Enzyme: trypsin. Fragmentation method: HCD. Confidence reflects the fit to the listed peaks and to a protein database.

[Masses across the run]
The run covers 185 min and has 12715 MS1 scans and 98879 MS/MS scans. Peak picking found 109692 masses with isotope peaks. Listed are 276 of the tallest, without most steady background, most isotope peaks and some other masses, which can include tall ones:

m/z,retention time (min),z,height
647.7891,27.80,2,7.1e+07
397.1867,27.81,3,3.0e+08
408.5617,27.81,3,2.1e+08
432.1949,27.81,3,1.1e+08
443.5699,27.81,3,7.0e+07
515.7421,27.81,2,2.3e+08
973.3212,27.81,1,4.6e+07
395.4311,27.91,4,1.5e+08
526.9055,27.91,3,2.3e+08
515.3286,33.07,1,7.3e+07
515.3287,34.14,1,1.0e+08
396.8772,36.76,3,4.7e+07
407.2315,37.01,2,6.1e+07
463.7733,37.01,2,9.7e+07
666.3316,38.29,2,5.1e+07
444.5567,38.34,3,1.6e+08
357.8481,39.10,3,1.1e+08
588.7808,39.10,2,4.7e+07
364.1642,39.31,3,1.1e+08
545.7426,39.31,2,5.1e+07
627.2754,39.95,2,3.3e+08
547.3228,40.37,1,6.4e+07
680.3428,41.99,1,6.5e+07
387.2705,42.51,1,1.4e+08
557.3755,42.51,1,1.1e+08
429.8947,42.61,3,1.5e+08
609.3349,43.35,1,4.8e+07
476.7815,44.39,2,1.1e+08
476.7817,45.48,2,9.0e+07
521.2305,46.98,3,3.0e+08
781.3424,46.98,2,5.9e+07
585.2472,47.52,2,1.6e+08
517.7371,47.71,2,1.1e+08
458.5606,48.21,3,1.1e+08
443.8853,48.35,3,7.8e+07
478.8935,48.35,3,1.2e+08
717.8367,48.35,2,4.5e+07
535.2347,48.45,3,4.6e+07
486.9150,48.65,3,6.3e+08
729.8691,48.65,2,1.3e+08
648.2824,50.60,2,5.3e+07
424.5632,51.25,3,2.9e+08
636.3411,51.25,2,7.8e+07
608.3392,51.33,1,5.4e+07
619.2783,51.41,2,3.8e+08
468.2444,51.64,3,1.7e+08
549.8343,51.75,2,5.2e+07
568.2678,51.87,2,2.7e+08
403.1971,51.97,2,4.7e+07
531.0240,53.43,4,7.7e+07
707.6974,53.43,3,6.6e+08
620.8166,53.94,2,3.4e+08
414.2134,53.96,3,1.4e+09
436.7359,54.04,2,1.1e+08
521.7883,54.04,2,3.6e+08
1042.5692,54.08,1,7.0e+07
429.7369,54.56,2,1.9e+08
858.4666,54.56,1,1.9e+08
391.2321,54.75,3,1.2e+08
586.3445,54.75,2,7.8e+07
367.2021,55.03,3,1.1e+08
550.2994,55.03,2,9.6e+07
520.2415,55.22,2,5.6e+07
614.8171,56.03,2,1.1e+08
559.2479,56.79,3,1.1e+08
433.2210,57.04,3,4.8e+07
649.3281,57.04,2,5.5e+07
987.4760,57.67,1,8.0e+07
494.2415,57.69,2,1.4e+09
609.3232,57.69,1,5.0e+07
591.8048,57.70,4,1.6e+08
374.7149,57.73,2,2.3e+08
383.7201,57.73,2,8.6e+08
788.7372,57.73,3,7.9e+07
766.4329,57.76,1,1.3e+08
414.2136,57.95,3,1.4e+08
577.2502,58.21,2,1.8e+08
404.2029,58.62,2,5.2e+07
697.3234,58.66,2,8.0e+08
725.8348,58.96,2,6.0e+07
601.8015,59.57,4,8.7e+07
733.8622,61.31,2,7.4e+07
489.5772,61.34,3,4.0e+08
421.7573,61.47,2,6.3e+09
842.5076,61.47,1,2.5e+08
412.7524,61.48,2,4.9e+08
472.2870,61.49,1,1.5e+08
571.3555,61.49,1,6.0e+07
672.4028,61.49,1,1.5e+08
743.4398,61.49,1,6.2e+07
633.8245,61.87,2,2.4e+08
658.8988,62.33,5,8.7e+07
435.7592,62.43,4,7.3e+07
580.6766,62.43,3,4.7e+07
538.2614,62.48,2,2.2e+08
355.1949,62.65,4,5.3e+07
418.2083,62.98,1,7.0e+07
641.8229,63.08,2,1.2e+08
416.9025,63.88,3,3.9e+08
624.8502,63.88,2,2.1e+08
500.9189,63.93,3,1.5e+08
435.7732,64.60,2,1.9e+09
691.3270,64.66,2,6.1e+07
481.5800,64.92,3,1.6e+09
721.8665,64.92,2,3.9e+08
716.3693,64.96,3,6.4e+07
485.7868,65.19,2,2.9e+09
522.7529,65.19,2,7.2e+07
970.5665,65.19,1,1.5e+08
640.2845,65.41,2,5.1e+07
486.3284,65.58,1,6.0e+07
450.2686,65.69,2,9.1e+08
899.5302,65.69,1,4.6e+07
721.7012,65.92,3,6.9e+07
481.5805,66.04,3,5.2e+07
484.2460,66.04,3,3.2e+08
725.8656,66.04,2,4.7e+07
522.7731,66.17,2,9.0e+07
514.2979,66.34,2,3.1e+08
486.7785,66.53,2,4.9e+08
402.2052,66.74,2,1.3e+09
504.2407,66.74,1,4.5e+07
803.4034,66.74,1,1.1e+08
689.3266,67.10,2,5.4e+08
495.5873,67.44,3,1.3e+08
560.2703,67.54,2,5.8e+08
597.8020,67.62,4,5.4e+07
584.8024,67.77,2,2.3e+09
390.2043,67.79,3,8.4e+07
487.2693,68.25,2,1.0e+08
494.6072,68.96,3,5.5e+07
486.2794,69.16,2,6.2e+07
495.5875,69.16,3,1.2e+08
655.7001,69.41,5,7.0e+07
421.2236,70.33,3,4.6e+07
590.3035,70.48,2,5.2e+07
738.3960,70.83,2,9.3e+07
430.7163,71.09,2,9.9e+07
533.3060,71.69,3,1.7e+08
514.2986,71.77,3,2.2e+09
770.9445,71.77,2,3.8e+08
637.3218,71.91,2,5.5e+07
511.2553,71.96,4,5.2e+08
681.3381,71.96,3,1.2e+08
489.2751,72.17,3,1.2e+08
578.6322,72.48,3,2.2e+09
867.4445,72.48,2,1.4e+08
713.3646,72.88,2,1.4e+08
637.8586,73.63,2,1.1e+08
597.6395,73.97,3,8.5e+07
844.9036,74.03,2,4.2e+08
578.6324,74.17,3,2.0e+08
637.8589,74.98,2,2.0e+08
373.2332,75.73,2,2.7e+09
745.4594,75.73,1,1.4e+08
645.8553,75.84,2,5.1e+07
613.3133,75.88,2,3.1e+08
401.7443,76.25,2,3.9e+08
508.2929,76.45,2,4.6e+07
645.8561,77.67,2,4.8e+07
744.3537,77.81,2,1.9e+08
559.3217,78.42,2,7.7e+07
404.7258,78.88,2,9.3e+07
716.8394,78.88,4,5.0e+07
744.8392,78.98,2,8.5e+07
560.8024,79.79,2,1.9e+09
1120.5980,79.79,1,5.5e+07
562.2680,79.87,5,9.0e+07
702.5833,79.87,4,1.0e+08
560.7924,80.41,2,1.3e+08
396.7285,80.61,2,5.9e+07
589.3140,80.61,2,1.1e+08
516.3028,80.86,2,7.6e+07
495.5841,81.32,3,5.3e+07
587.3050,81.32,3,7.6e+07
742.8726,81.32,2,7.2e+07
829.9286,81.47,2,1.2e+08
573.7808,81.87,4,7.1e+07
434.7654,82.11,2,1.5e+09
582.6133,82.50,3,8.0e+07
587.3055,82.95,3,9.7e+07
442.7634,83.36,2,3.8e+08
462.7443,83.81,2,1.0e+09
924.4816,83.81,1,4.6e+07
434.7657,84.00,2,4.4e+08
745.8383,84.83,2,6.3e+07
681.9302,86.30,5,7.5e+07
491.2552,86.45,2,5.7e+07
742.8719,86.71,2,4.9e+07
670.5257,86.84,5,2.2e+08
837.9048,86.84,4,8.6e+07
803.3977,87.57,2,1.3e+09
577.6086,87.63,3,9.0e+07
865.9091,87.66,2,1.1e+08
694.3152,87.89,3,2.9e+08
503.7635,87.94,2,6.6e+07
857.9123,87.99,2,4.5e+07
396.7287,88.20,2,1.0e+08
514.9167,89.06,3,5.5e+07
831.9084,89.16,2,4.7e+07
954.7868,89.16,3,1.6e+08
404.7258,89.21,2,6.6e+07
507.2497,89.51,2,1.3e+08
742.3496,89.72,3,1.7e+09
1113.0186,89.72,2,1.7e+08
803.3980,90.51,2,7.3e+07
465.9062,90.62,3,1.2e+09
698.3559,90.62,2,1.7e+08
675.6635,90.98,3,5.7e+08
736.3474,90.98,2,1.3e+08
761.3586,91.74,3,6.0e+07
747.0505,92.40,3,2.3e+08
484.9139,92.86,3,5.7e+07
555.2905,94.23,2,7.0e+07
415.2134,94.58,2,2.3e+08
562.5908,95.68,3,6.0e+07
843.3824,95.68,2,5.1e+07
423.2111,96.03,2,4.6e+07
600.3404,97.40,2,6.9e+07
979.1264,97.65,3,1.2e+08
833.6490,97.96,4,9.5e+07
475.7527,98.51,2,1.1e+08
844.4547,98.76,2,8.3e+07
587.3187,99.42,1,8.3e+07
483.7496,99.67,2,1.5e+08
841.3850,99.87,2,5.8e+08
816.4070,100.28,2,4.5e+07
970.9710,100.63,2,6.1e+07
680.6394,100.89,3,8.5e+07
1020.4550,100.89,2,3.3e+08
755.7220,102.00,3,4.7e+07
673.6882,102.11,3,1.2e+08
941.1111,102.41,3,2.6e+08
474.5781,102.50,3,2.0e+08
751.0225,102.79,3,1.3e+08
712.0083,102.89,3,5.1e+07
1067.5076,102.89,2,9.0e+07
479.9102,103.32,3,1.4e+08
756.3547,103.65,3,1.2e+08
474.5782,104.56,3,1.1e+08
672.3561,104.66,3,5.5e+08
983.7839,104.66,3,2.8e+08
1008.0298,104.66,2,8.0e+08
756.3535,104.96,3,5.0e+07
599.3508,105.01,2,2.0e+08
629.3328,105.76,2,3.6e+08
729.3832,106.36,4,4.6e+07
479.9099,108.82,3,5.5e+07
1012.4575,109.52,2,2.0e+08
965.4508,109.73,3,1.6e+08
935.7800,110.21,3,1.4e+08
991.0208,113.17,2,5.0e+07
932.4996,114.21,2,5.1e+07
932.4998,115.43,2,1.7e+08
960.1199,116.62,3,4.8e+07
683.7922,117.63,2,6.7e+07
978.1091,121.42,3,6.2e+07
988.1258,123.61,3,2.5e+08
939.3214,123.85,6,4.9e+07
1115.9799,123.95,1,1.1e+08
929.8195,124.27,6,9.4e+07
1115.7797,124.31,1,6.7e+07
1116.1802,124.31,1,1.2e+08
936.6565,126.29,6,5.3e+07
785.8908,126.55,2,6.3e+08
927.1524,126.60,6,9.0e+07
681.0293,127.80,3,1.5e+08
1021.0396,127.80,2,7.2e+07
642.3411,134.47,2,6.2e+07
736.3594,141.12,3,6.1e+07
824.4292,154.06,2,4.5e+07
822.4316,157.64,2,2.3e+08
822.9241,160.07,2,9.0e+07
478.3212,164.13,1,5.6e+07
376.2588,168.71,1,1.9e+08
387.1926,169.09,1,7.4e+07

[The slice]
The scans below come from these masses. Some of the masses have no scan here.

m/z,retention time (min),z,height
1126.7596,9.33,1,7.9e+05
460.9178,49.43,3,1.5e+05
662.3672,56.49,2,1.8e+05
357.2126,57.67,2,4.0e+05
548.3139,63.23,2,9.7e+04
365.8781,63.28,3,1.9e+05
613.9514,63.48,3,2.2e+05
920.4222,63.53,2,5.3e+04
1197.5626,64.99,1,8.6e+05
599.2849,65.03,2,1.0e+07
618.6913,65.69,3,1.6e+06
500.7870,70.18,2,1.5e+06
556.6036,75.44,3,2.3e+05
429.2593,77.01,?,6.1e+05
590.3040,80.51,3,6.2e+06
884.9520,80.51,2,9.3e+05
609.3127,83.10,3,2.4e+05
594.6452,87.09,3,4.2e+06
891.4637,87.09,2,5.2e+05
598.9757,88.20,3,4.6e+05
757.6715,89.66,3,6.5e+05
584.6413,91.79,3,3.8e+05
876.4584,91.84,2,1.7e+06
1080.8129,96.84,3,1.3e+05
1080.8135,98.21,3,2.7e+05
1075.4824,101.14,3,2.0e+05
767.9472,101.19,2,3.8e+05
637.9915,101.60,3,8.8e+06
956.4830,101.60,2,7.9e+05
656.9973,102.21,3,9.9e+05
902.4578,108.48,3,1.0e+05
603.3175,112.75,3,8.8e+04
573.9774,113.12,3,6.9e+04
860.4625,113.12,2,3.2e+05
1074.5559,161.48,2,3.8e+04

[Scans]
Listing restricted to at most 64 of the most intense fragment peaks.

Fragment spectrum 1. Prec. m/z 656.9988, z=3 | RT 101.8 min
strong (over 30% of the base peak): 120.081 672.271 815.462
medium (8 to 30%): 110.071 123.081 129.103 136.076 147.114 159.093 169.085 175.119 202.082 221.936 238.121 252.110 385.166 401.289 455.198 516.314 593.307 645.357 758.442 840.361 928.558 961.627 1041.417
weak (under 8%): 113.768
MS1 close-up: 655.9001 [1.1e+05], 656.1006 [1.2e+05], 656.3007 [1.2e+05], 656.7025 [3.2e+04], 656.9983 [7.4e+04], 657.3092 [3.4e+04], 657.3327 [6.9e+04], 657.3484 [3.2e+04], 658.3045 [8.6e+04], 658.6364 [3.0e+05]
Annotation:
- 110.071: imm H
- 120.081: imm F
- 175.119: y1
- 202.082: internal SN
- 252.110: b2
- 385.166: b7^2
- 401.289: y3
- 455.198: b9-H2O^2
- 516.314: y4
- 645.357: y5
- 672.271: b6
- 758.442: y6
- 815.462: y7
- 840.361: b8
- 928.558: y8
Putative peptide: [Carbamidomethyl]-GHSFADPASNLGLEDIIR
Chance of being right: 65%
Next best: GH[Carbamidomethyl]SFADPASNLGLEDIIR - 5%
The peaks do not settle the modification site.

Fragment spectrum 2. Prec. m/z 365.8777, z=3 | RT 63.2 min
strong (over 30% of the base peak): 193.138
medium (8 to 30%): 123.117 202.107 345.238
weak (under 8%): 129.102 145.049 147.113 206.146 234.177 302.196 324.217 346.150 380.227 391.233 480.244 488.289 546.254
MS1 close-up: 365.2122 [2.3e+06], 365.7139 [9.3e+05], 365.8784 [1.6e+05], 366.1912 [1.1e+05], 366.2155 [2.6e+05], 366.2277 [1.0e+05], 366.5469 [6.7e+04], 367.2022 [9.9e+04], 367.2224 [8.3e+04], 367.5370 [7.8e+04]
Annotation:
- 129.102: y1-H2O
- 147.113: y1
- 380.227: b4
- 391.233: y3
- 488.289: y4
Putative peptide: KPPGLDPPFK
Chance of being right: 90%
Next best: none

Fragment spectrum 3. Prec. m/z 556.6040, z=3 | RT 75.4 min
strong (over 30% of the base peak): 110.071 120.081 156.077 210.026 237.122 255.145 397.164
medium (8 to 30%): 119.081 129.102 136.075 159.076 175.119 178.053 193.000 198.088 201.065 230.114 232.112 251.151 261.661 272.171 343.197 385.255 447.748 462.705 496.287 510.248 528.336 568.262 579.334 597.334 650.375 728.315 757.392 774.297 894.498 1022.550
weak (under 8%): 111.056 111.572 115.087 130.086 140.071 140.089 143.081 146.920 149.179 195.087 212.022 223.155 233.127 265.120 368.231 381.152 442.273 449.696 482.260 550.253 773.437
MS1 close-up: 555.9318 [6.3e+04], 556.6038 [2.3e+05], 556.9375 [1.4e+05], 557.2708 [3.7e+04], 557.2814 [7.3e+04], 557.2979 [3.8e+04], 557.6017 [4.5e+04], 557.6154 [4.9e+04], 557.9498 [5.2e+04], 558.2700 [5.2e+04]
Annotation:
- 110.071: imm H
- 120.081: imm F
- 136.075: imm Y
- 175.119: y1
- 195.087: internal HG
- 223.155: internal HL-CO
- 237.122: a2
- 251.151: internal HL
- 255.145: y2-NH3
- 261.661: y4^2
- 265.120: b2
- 272.171: y2
- 368.231: y3-NH3
- 381.152: internal DHGA
- 385.255: y3
- 447.748: y8^2
- 510.248: internal PFAGH
- 579.334: y5
- 650.375: y6
- 774.297: b7
- 894.498: y8
- 1022.550: y10
Putative peptide: TYEDHGAPFAGHLPR
Chance of being right: 99%
Next best: none

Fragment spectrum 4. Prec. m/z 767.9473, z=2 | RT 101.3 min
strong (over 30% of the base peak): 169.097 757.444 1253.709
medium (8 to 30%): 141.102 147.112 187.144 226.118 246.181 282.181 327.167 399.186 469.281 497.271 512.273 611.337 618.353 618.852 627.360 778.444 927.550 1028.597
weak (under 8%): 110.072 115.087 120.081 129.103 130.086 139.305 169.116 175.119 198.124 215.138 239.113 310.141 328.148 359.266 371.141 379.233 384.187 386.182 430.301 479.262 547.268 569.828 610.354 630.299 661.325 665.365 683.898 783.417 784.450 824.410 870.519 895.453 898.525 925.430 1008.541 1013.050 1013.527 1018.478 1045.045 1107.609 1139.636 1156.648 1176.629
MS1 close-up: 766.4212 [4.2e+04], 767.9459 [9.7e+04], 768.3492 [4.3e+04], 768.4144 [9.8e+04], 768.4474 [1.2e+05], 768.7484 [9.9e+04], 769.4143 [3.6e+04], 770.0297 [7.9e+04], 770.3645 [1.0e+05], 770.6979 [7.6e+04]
Annotation:
- 129.103: y1-H2O
- 130.086: y1-NH3
- 141.102: a2
- 147.112: y1
- 169.097: b2
- 198.124: internal PQ-CO
- 226.118: internal PQ
- 246.181: y2
- 282.181: b3
- 310.141: internal PTE-H2O
- 327.167: internal PQT
- 328.148: internal PTE
- 359.266: y3
- 379.233: b4
- 384.187: internal PQTG
- 399.186: internal PTEA
- 430.301: y4
- 497.271: internal PQTGI
- 512.273: internal PTEAL
- 569.828: y11-H2O^2
- 611.337: internal PTEALV
- 618.353: y12-H2O^2
- 618.852: y12-H2O^2 isotope
- 627.360: y12^2
- 665.365: b7
- 683.898: y13^2
- 757.444: y7
- 778.444: b8
- 927.550: y9
- 1028.597: y10
- 1139.636: y11-NH3
- 1156.648: y11
- 1176.629: b12
- 1253.709: y12
Putative peptide: PALPQTGIPTEALVK
Chance of being right: 99%
Next best: none

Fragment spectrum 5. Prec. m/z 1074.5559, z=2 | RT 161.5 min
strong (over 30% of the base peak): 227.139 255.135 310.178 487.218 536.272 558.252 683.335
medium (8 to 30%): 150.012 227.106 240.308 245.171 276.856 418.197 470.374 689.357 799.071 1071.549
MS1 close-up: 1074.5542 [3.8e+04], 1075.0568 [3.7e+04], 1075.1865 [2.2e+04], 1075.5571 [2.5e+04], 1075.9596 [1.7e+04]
Annotation:
- 227.139: a2
- 255.135: b2
- 310.178: y2
- 418.197: b3
- 487.218: b4-H2O
- 536.272: y4
- 558.252: b5-H2O
- 683.335: y5
- 689.357: b6
- 1071.549: y8
Putative peptide: [Delta:H(2)C(2)]-DLYSALIQFFQIFPEYK
Chance of being right: 40%
Next best: none

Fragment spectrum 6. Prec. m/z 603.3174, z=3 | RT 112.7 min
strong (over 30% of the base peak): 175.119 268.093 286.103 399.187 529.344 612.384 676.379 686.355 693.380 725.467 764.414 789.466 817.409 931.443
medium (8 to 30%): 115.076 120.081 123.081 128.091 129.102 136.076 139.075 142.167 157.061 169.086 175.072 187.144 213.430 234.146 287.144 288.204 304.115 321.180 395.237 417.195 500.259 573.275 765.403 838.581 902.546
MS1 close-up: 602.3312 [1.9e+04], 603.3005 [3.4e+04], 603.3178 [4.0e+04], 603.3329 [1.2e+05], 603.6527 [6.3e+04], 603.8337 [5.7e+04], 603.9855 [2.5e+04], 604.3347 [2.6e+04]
Annotation:
- 120.081: imm F
- 129.102: y1-H2O
- 234.146: y2
- 287.144: b4^2
- 321.180: y3
- 573.275: b4
- 686.355: b5
- 693.380: y7
- 764.414: y8
- 817.409: b6
- 931.443: b7
Putative peptide: [Delta:H(2)C(2)]-FRQDLMNIAGTTLSSK
Chance of being right: 75%
Next best: none

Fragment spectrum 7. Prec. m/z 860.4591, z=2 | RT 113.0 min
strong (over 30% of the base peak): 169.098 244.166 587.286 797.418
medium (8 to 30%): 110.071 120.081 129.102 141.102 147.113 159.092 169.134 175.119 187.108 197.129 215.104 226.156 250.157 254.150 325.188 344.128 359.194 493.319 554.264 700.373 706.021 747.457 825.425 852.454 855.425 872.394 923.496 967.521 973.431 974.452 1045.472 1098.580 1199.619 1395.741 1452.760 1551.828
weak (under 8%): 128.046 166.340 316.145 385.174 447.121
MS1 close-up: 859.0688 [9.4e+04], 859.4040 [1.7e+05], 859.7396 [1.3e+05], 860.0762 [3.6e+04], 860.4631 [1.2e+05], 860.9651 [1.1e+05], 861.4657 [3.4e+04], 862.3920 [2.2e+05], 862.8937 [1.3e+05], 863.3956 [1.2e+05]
Annotation:
- 129.102: y1-H2O
- 141.102: a2
- 147.113: y1
- 169.098: b2
- 169.134: internal PV-CO
- 197.129: internal PV
- 226.156: y2-H2O
- 244.166: y2
- 250.157: b3-H2O
- 254.150: internal PVG
- 325.188: b4
- 344.128: internal PMD
- 359.194: y3
- 554.264: internal PLPMD
- 587.286: y5
- 700.373: y6
- 797.418: y7
- 923.496: b10
- 967.521: y9
- 1098.580: y10
- 1199.619: y11
- 1395.741: y13
- 1452.760: y14
- 1551.828: y15
Putative peptide: APVGPVTMGLPLPMDPK
Chance of being right: 99%
Next best: none

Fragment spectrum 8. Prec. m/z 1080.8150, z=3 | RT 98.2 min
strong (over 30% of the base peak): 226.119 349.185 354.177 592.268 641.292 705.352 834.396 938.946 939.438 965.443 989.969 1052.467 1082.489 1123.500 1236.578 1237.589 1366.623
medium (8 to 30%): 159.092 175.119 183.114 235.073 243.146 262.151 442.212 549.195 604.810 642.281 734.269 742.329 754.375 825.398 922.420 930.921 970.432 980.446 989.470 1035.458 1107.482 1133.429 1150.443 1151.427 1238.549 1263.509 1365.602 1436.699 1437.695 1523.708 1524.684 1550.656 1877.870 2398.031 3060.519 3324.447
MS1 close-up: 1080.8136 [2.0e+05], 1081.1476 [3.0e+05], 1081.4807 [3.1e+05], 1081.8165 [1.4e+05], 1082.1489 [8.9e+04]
Annotation:
- 175.119: y1
- 226.119: internal PQ
- 235.073: b2
- 262.151: y2
- 349.185: y3
- 354.177: internal PQQ
- 549.195: b5
- 592.268: y5
- 641.292: internal PQQSAE
- 705.352: y6
- 734.269: b7
- 834.396: y7
- 938.946: y17^2
- 965.443: y8
- 980.446: y18-H2O^2
- 989.470: y18^2
- 989.969: y18^2 isotope
- 1035.458: y9-NH3
- 1052.467: y9
- 1123.500: y10
- 1150.443: b11
- 1236.578: y11
- 1237.589: y11 isotope
- 1263.509: b12
- 1523.708: y14
Putative peptide: SM[Oxidation]ANEANSEEAITPQQSAELASMELNESSR
Chance of being right: 99%
Next best: none

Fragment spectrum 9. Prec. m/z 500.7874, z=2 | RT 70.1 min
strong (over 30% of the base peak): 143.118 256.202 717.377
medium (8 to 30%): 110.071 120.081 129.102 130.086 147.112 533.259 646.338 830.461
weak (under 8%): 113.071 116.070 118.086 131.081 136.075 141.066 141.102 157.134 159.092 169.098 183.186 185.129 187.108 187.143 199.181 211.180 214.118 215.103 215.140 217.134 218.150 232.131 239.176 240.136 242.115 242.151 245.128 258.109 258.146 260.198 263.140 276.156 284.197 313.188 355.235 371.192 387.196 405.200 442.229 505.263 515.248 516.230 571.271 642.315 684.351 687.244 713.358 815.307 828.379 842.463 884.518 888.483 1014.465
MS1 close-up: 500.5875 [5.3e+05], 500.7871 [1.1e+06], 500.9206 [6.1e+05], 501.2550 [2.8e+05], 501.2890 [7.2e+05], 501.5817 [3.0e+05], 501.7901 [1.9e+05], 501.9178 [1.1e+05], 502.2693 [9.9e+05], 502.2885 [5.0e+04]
Annotation:
- 129.102: y1-H2O
- 130.086: y1-NH3
- 143.118: a1
- 147.112: y1
- 157.134: internal LA-CO
- 185.129: internal LA
- 242.151: internal LQ
- 256.202: a2
- 258.109: internal QE
- 258.146: y2-H2O
- 276.156: y2
- 284.197: b2
- 313.188: internal ALQ
- 355.235: b3
- 371.192: internal LQE
- 405.200: y3
- 442.229: internal ALQE
- 515.248: y4-H2O
- 516.230: y4-NH3
- 533.259: y4
- 646.338: y5
- 717.377: y6
- 830.461: y7
Putative peptide: [Carbamidomethyl]-LLALQEEK
Chance of being right: 85%
Next best: none

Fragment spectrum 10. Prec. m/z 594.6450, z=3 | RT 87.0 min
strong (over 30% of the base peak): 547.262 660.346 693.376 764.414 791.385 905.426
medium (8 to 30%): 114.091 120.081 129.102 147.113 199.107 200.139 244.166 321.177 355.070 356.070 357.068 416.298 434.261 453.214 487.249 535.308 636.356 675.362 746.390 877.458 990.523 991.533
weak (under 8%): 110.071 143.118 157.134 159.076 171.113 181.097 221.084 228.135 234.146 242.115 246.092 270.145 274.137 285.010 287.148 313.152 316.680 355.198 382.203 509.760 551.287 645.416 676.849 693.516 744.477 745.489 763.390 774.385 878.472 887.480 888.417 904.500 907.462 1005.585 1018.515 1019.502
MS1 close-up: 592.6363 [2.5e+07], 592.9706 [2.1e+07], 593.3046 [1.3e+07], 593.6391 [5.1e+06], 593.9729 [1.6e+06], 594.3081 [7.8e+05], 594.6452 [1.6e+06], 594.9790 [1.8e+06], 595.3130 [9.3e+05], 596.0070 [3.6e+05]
Annotation:
- 120.081: imm F
- 129.102: y1-H2O
- 147.113: y1
- 159.076: internal GT
- 200.139: internal NI-CO
- 228.135: internal NI
- 234.146: y2
- 246.092: internal MN
- 274.137: b4^2
- 287.148: b2-NH3
- 321.177: y3
- 434.261: y4
- 453.214: b7^2
- 509.760: b8^2
- 535.308: y5
- 547.262: b4
- 636.356: y6
- 660.346: b5
- 675.362: y7-H2O
- 693.376: y7
- 763.390: a6
- 764.414: y8
- 791.385: b6
- 905.426: b7
- 990.523: a8
- 991.533: y10
- 1018.515: b8
Putative peptide: FRQDLMNIAGTTLSSK
Chance of being right: 99%
Next best: none

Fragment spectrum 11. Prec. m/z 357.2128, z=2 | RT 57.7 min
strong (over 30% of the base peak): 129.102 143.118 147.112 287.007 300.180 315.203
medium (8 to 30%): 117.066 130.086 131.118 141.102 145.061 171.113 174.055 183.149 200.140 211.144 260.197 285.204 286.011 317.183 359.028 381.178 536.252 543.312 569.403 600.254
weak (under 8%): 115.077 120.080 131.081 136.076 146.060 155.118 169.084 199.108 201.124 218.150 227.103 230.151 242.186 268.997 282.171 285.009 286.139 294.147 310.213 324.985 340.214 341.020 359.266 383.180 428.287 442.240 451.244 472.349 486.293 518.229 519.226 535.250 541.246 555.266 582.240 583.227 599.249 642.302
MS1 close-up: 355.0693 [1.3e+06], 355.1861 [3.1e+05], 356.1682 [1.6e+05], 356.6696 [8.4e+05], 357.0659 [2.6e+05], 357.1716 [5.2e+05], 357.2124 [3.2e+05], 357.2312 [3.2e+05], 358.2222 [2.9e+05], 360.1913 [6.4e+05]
Annotation:
- 129.102: y1-H2O
- 130.086: y1-NH3
- 143.118: a2
- 147.112: y1
- 171.113: b2
- 200.140: y2-H2O
- 201.124: y2-NH3
- 218.150: y2
- 286.139: b3
- 315.203: y3
- 428.287: y4
- 543.312: y5
Putative peptide: GLDIPAK
Chance of being right: 95%
Next best: none

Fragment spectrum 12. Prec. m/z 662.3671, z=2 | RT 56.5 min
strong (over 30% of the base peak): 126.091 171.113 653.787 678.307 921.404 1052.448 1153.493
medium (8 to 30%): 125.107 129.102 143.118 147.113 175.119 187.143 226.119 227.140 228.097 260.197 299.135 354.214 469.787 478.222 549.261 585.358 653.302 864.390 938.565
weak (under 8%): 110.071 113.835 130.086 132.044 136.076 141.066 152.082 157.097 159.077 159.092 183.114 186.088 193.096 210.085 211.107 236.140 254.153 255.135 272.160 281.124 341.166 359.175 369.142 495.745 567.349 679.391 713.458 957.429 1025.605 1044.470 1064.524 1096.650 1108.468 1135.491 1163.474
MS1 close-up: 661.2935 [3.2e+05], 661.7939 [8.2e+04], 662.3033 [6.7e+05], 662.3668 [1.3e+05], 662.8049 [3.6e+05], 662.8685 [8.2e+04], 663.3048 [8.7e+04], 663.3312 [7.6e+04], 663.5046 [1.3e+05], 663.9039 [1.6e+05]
Annotation:
- 129.102: y1-H2O
- 130.086: y1-NH3
- 147.113: y1
- 210.085: b2-H2O
- 228.097: b2
- 260.197: y2
- 281.124: b3-H2O
- 299.135: b3
- 369.142: b4-NH3
- 469.787: y8^2
- 567.349: y5-H2O
- 585.358: y5
- 713.458: y6
- 938.565: y8
- 1025.605: y9
- 1064.524: b10
- 1096.650: y10
Putative peptide: [Acetyl]-ANASPQKPLDLK
Chance of being right: 70%
Next best: none

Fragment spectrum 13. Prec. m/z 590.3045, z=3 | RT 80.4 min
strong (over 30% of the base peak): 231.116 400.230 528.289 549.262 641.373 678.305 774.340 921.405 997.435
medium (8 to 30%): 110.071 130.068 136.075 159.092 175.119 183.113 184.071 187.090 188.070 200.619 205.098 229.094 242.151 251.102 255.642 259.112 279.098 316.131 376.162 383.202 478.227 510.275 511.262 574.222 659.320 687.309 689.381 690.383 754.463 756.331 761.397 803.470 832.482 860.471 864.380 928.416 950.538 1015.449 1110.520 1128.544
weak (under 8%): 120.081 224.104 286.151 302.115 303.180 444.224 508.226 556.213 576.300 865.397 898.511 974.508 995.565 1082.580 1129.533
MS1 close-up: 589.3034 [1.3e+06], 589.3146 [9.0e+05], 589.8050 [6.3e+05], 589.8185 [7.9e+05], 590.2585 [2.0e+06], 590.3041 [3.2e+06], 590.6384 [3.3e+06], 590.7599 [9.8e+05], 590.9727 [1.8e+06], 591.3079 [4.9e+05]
Annotation:
- 110.071: imm H
- 136.075: imm Y
- 175.119: y1
- 200.619: y3^2
- 242.151: internal IQ
- 251.102: a2
- 279.098: b2
- 286.151: y2-NH3
- 303.180: y2
- 383.202: y3-NH3
- 400.230: y3
- 508.226: b10^2
- 510.275: y4-H2O
- 511.262: y4-NH3
- 528.289: y4
- 556.213: b5-H2O
- 574.222: b5
- 641.373: y5
- 659.320: a6
- 687.309: b6
- 754.463: y6
- 756.331: b7-H2O
- 774.340: b7
- 898.511: y8
- 928.416: b9
- 995.565: y9
- 997.435: b10-H2O
- 1015.449: b10
- 1110.520: b11-H2O
Putative peptide: DYASHLSPGSIIQPQR
Chance of being right: 99%
Next best: none

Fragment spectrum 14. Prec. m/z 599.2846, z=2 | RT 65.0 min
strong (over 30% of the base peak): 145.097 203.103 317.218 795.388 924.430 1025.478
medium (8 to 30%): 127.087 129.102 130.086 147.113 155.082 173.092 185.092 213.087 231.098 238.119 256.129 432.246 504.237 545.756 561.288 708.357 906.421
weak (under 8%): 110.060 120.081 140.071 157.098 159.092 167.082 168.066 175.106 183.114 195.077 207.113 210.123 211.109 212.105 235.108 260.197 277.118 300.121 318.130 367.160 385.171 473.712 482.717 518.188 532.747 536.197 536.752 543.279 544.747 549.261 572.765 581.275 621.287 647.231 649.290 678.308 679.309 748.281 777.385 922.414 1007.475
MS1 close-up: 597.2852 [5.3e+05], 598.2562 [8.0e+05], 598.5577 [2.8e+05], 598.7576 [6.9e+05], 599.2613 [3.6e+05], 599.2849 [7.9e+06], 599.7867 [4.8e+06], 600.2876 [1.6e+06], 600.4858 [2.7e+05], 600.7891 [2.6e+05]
Annotation:
- 120.081: imm F
- 129.102: y1-H2O
- 130.086: y1-NH3
- 145.097: a2
- 147.113: y1
- 155.082: b2-H2O
- 173.092: b2
- 175.106: internal TT-CO
- 185.092: internal TT-H2O
- 203.103: internal TT
- 207.113: internal SF-CO
- 213.087: internal TE-H2O
- 231.098: internal TE
- 235.108: internal SF
- 256.129: b3-H2O
- 260.197: y2
- 277.118: internal FE
- 300.121: internal TES-H2O
- 317.218: y3
- 318.130: internal TES
- 385.171: b4-H2O
- 432.246: y4
- 504.237: y9-H2O^2
- 543.279: y5-H2O
- 561.288: y5
- 708.357: y6
- 777.385: y7-H2O
- 795.388: y7
- 906.421: y8-H2O
- 924.430: y8
- 1007.475: y9-H2O
- 1025.478: y9
Putative peptide: ATTESFEDGLK
Chance of being right: 99%
Next best: none

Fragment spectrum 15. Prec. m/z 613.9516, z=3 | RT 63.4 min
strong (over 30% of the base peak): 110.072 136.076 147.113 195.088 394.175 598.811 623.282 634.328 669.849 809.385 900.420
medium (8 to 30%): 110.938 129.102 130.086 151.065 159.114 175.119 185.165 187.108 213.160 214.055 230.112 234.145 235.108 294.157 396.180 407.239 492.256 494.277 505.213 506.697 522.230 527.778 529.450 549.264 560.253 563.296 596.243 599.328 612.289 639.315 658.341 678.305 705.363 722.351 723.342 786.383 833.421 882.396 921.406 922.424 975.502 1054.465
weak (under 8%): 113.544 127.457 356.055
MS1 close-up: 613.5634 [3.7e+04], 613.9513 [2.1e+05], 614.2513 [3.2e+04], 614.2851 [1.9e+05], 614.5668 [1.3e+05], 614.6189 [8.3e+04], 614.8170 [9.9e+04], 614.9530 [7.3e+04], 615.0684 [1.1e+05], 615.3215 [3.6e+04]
Annotation:
- 110.072: imm H
- 129.102: y1-H2O
- 130.086: y1-NH3
- 136.076: imm Y
- 147.113: y1
- 159.114: internal SV-CO
- 185.165: internal VL-CO
- 187.108: internal SV
- 195.088: b2
- 213.160: internal VL
- 230.112: internal TQ
- 234.145: y2
- 294.157: b3
- 394.175: y3
- 407.239: b4
- 494.277: b5
- 505.213: y4-NH3
- 522.230: y4
- 623.282: y5
- 722.351: y6
- 786.383: b7
- 809.385: y7
- 900.420: b9
- 922.424: y8-H2O
- 1054.465: y10
Putative peptide: GHVLSYEGGMSVTQC[Carbamidomethyl]SK
Chance of being right: 99%
Next best: none

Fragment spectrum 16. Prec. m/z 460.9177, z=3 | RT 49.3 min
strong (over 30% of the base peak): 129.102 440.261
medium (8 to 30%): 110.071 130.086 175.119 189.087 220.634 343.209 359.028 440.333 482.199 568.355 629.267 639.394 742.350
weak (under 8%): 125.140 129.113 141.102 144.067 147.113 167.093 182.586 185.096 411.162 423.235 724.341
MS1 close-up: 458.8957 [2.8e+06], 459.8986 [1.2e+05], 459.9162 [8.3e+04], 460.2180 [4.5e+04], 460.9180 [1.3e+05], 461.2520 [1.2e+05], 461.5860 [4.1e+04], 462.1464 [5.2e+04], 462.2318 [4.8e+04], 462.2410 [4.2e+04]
Annotation:
- 110.071: imm H
- 129.113: imm R
- 175.119: y1
- 189.087: a2
- 220.634: y4^2
- 343.209: y3
- 411.162: b4
- 423.235: y4-NH3
- 440.261: y4
- 482.199: b5
- 568.355: y5
- 629.267: b6
- 639.394: y6
- 724.341: b7-H2O
- 742.350: b7
Putative peptide: DTGHAFLAKPPAR
Chance of being right: 99%
Next best: none

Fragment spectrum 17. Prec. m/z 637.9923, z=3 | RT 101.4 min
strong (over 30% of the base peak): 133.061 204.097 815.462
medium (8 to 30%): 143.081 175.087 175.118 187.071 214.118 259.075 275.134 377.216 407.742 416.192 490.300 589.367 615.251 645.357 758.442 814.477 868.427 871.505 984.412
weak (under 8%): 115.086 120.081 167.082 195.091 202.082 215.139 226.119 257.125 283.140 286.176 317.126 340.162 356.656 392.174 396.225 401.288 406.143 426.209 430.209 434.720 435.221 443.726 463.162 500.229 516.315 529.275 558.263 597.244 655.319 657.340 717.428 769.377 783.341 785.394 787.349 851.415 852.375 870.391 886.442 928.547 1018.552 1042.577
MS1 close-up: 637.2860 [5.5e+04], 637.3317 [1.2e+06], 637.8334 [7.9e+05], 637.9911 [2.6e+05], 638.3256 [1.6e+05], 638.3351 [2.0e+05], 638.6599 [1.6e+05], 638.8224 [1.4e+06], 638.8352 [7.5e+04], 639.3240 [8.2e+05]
Annotation:
- 120.081: imm F
- 175.118: y1
- 195.091: b2
- 356.656: b7^2
- 392.174: b8^2
- 401.288: y3
- 500.229: b5
- 516.315: y4
- 597.244: b6-H2O
- 615.251: b6
- 645.357: y5
- 758.442: y6
- 783.341: b8
- 815.462: y7
- 928.547: y8
- 984.412: b10
- 1042.577: y9
Putative peptide: GHSFADPASNLGLEDIIR
Chance of being right: 99%
Next best: none

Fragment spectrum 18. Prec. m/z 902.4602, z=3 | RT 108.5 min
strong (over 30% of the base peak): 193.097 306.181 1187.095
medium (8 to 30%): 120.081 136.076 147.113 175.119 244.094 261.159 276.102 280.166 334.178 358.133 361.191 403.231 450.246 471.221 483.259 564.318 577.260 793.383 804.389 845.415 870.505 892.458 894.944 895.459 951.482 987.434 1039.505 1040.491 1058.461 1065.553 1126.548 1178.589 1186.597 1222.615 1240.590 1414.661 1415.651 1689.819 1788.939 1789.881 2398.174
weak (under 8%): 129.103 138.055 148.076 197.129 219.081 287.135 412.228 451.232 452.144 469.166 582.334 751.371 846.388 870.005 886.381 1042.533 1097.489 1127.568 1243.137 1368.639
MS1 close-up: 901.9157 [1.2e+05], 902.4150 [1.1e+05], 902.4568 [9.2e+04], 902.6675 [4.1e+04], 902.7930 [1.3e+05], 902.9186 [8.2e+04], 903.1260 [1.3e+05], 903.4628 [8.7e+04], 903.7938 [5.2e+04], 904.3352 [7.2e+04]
Annotation:
- 129.103: y1-H2O
- 136.076: imm Y
- 147.113: y1
- 193.097: a1
- 244.094: internal NE
- 306.181: a2
- 334.178: b2
- 358.133: internal NEN
- 403.231: y4
- 471.221: internal INEN
- 577.260: b4
- 804.389: b6
- 845.415: y15^2
- 892.458: b15-H2O^2
- 894.944: y16^2
- 951.482: y17^2
- 1186.597: y21^2
- 1187.095: y21^2 isotope
- 1243.137: y22^2
- 1689.819: y15
Putative peptide: [Carbamidomethyl]-YINENLIVNTDELGRDC[Carbamidomethyl]LINAAK
Chance of being right: 35%
Next best: none

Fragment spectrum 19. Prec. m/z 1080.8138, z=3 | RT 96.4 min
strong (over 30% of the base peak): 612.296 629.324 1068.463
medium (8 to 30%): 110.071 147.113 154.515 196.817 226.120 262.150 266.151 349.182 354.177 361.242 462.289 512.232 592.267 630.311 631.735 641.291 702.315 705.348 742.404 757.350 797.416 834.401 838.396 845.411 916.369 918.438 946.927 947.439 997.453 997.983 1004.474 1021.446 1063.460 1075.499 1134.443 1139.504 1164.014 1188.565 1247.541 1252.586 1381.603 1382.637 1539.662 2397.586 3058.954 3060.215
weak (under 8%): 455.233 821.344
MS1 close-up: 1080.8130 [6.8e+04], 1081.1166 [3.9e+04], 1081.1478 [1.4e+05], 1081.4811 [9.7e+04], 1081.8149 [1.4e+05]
The same precursor as scan 8, but 2 min earlier. A modification may sit on another residue here, which would move the fragments between the two sites. Recurring here: that scan's y2, y3, y5, y6 and y7.
Annotation:
- 262.150: y2
- 349.182: y3
- 354.177: internal PQQ
- 592.267: y5
- 641.291: internal PQQSAE
- 705.348: y6
- 834.401: y7
- 946.927: y17^2
- 997.453: y18^2
- 1068.463: y9
- 1075.499: y10-CH4SO
- 1134.443: b11
- 1139.504: y10
- 1247.541: b12
- 1252.586: y11
- 1381.603: y12
Putative peptide: SMANEANSEEAITPQQSAELASM[Oxidation]ELNESSR
Chance of being right: 90%
Next best: none

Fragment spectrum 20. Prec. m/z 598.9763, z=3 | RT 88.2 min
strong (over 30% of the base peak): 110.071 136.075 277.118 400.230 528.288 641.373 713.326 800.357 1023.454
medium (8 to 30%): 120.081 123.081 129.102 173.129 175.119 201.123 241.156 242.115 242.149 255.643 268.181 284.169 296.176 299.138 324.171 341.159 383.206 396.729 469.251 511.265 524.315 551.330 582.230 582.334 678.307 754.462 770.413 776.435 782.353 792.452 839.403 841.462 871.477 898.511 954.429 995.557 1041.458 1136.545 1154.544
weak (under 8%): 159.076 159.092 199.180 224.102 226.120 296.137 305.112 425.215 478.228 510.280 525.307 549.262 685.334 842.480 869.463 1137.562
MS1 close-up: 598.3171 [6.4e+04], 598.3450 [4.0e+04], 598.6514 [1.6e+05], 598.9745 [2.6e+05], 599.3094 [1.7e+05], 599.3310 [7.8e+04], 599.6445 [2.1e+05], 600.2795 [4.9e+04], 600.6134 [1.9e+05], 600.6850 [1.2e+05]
Relative to scan 13, this peptide measures about 26.02 Da heavier. Recurring here: that scan's y1, y3, y4, y5, y6, y8 and y9. Shifted by that mass: that scan's b2 to 305.112, b6 to 713.326, b7 to 800.357, b9 to 954.429, b10 to 1041.458.
Annotation:
- 110.071: imm H
- 136.075: imm Y
- 159.076: internal AS
- 173.129: internal LS-CO
- 175.119: y1
- 201.123: internal LS
- 224.102: internal SPG-H2O
- 226.120: internal QP
- 242.115: internal SPG
- 242.149: internal IQ
- 277.118: a2
- 296.137: internal ASH
- 305.112: b2
- 383.206: y3-NH3
- 400.230: y3
- 425.215: internal SHLS
- 510.280: y4-H2O
- 511.265: y4-NH3
- 528.288: y4
- 582.230: b5-H2O
- 641.373: y5
- 685.334: a6
- 713.326: b6
- 754.462: y6
- 782.353: b7-H2O
- 800.357: b7
- 898.511: y8
- 954.429: b9
- 995.557: y9
- 1023.454: b10-H2O
- 1041.458: b10
- 1136.545: b11-H2O
- 1154.544: b11
Putative peptide: [Delta:H(2)C(2)]-DYASHLSPGSIIQPQR
Chance of being right: 70%
Next best: none

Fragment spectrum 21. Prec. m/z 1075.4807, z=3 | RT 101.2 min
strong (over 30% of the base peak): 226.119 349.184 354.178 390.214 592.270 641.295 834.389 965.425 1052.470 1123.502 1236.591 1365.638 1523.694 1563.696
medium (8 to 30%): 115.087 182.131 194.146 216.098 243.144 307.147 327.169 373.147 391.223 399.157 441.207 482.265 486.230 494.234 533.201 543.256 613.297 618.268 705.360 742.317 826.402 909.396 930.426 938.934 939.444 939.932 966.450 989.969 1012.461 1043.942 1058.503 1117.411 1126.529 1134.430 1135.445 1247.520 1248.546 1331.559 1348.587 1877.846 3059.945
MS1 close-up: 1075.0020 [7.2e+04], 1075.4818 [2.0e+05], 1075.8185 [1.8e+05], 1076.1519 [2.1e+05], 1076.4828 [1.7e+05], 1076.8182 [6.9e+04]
Against scan 19, the neutral mass is about 16.00 Da lighter. Recurring here: that scan's b11, b12, y3, y5, y6 and y7. Moved by the same mass, divided by the ion's charge: scan 19's y9 to 1052.470, y10 to 1123.502, y11 to 1236.591, y17^2 to 938.934.
Annotation:
- 216.098: internal QS
- 226.119: internal PQ
- 327.169: internal TPQ
- 349.184: y3
- 354.178: internal PQQ
- 441.207: internal PQQS
- 533.201: b5
- 592.270: y5
- 705.360: y6
- 834.389: y7
- 930.426: y17-NH3^2
- 938.934: y17^2
- 965.425: y8
- 1052.470: y9
- 1117.411: b11-NH3
- 1123.502: y10
- 1134.430: b11
- 1236.591: y11
- 1247.520: b12
- 1331.559: b13-NH3
- 1348.587: b13
- 1365.638: y12
- 1523.694: y14
Putative peptide: SMANEANSEEAITPQQSAELASMELNESSR
Chance of being right: 90%
Next best: none

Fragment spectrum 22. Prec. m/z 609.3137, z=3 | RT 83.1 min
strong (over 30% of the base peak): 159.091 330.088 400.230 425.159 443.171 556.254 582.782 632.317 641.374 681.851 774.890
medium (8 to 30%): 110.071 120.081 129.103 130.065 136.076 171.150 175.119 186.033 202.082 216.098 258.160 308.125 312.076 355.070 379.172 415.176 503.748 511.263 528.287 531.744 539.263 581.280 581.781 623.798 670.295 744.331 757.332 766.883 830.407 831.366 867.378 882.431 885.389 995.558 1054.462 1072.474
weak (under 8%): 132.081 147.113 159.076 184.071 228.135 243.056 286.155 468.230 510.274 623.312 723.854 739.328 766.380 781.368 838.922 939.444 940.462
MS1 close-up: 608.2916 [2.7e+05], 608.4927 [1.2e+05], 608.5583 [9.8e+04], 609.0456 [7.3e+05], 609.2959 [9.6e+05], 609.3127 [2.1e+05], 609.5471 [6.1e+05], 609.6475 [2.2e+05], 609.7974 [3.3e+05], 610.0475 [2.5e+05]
Annotation:
- 110.071: imm H
- 136.076: imm Y
- 175.119: y1
- 286.155: y2-NH3
- 308.125: a2
- 400.230: y3
- 511.263: y4-NH3
- 528.287: y4
- 641.374: y5
- 744.331: b6
- 831.366: b7
- 995.558: y9
- 1054.462: b10-H2O
- 1072.474: b10
Putative peptide: [Carbamidomethyl]-DYASHLSPGSIIQPQR
Chance of being right: 20%
Next best: DYASH[Carbamidomethyl]LSPGSIIQPQR - 10%
The peaks do not settle the modification site.

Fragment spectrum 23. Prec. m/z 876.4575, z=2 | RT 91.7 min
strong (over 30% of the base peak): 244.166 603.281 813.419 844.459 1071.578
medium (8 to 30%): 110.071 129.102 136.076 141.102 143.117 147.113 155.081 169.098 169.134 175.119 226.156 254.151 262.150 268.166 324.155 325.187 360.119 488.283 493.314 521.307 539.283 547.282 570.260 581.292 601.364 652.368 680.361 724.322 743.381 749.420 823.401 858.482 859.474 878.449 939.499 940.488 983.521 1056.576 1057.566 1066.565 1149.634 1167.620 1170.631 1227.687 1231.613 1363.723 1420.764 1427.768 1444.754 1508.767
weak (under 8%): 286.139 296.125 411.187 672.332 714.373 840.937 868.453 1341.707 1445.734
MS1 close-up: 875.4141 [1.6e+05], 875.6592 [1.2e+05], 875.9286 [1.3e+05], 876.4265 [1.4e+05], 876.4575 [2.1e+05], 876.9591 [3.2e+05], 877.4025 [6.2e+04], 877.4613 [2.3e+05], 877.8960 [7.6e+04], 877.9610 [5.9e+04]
Relative to scan 7, this peptide measures about 32.00 Da heavier. Recurring here: scan 7's b2, b4, y1 and y2. Moved by the same mass: that scan's y11 to 1231.613.
Annotation:
- 129.102: y1-H2O
- 141.102: a2
- 147.113: y1
- 169.098: b2
- 226.156: y2-H2O
- 244.166: y2
- 254.151: internal PVG
- 268.166: b3
- 325.187: b4
- 493.314: a6
- 521.307: b6
- 539.283: y5-CH4SO
- 570.260: internal PLPM[Oxidation]D
- 603.281: y5
- 652.368: y6-CH4SO
- 714.373: y13^2
- 749.420: y7-CH4SO
- 813.419: y7
- 840.937: y16^2
- 844.459: parent-CH4SO^2
- 939.499: b10
- 983.521: y9
- 1066.565: y10-CH4SO
- 1149.634: b12
- 1231.613: y11
- 1363.723: y13-CH4SO
- 1444.754: b15-CH4SO
- 1508.767: b15
Putative peptide: APVGPVTM[Oxidation]GLPLPM[Oxidation]DPK
Chance of being right: 99%
Next best: none

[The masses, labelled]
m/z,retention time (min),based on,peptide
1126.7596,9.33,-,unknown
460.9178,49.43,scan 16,DTGHAFLAKPPAR
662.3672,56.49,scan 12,[Acetyl]-ANASPQKPLDLK (uncertain)
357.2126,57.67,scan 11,GLDIPAK
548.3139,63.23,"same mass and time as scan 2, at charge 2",KPPGLDPPFK
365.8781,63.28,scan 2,KPPGLDPPFK
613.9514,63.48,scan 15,GHVLSYEGGMSVTQC[Carbamidomethyl]SK
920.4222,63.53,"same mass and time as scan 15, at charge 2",GHVLSYEGGMSVTQC[Carbamidomethyl]SK
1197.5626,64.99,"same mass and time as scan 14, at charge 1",ATTESFEDGLK
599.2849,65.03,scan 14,ATTESFEDGLK
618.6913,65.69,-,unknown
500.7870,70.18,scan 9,[Carbamidomethyl]-LLALQEEK
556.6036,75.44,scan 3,TYEDHGAPFAGHLPR
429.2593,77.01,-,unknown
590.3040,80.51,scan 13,DYASHLSPGSIIQPQR
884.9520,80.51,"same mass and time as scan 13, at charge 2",DYASHLSPGSIIQPQR
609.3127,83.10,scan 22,[Carbamidomethyl]-DYASHLSPGSIIQPQR (only a guess)
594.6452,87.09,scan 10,FRQDLMNIAGTTLSSK
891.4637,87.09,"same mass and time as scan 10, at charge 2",FRQDLMNIAGTTLSSK
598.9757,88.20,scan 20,[Delta:H(2)C(2)]-DYASHLSPGSIIQPQR (uncertain)
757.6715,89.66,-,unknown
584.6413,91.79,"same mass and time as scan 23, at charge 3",APVGPVTM[Oxidation]GLPLPM[Oxidation]DPK
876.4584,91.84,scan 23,APVGPVTM[Oxidation]GLPLPM[Oxidation]DPK
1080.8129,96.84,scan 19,SMANEANSEEAITPQQSAELASM[Oxidation]ELNESSR
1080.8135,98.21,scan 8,SM[Oxidation]ANEANSEEAITPQQSAELASMELNESSR
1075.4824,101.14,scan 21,SMANEANSEEAITPQQSAELASMELNESSR
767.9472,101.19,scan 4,PALPQTGIPTEALVK
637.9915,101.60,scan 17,GHSFADPASNLGLEDIIR
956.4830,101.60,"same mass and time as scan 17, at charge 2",GHSFADPASNLGLEDIIR
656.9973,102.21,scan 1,[Carbamidomethyl]-GHSFADPASNLGLEDIIR (uncertain)
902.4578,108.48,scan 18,[Carbamidomethyl]-YINENLIVNTDELGRDC[Carbamidomethyl]LINAAK (only a guess)
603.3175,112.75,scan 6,[Delta:H(2)C(2)]-FRQDLMNIAGTTLSSK (uncertain)
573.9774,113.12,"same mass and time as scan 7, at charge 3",APVGPVTMGLPLPMDPK
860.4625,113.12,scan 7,APVGPVTMGLPLPMDPK
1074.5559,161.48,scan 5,[Delta:H(2)C(2)]-DLYSALIQFFQIFPEYK (only a guess)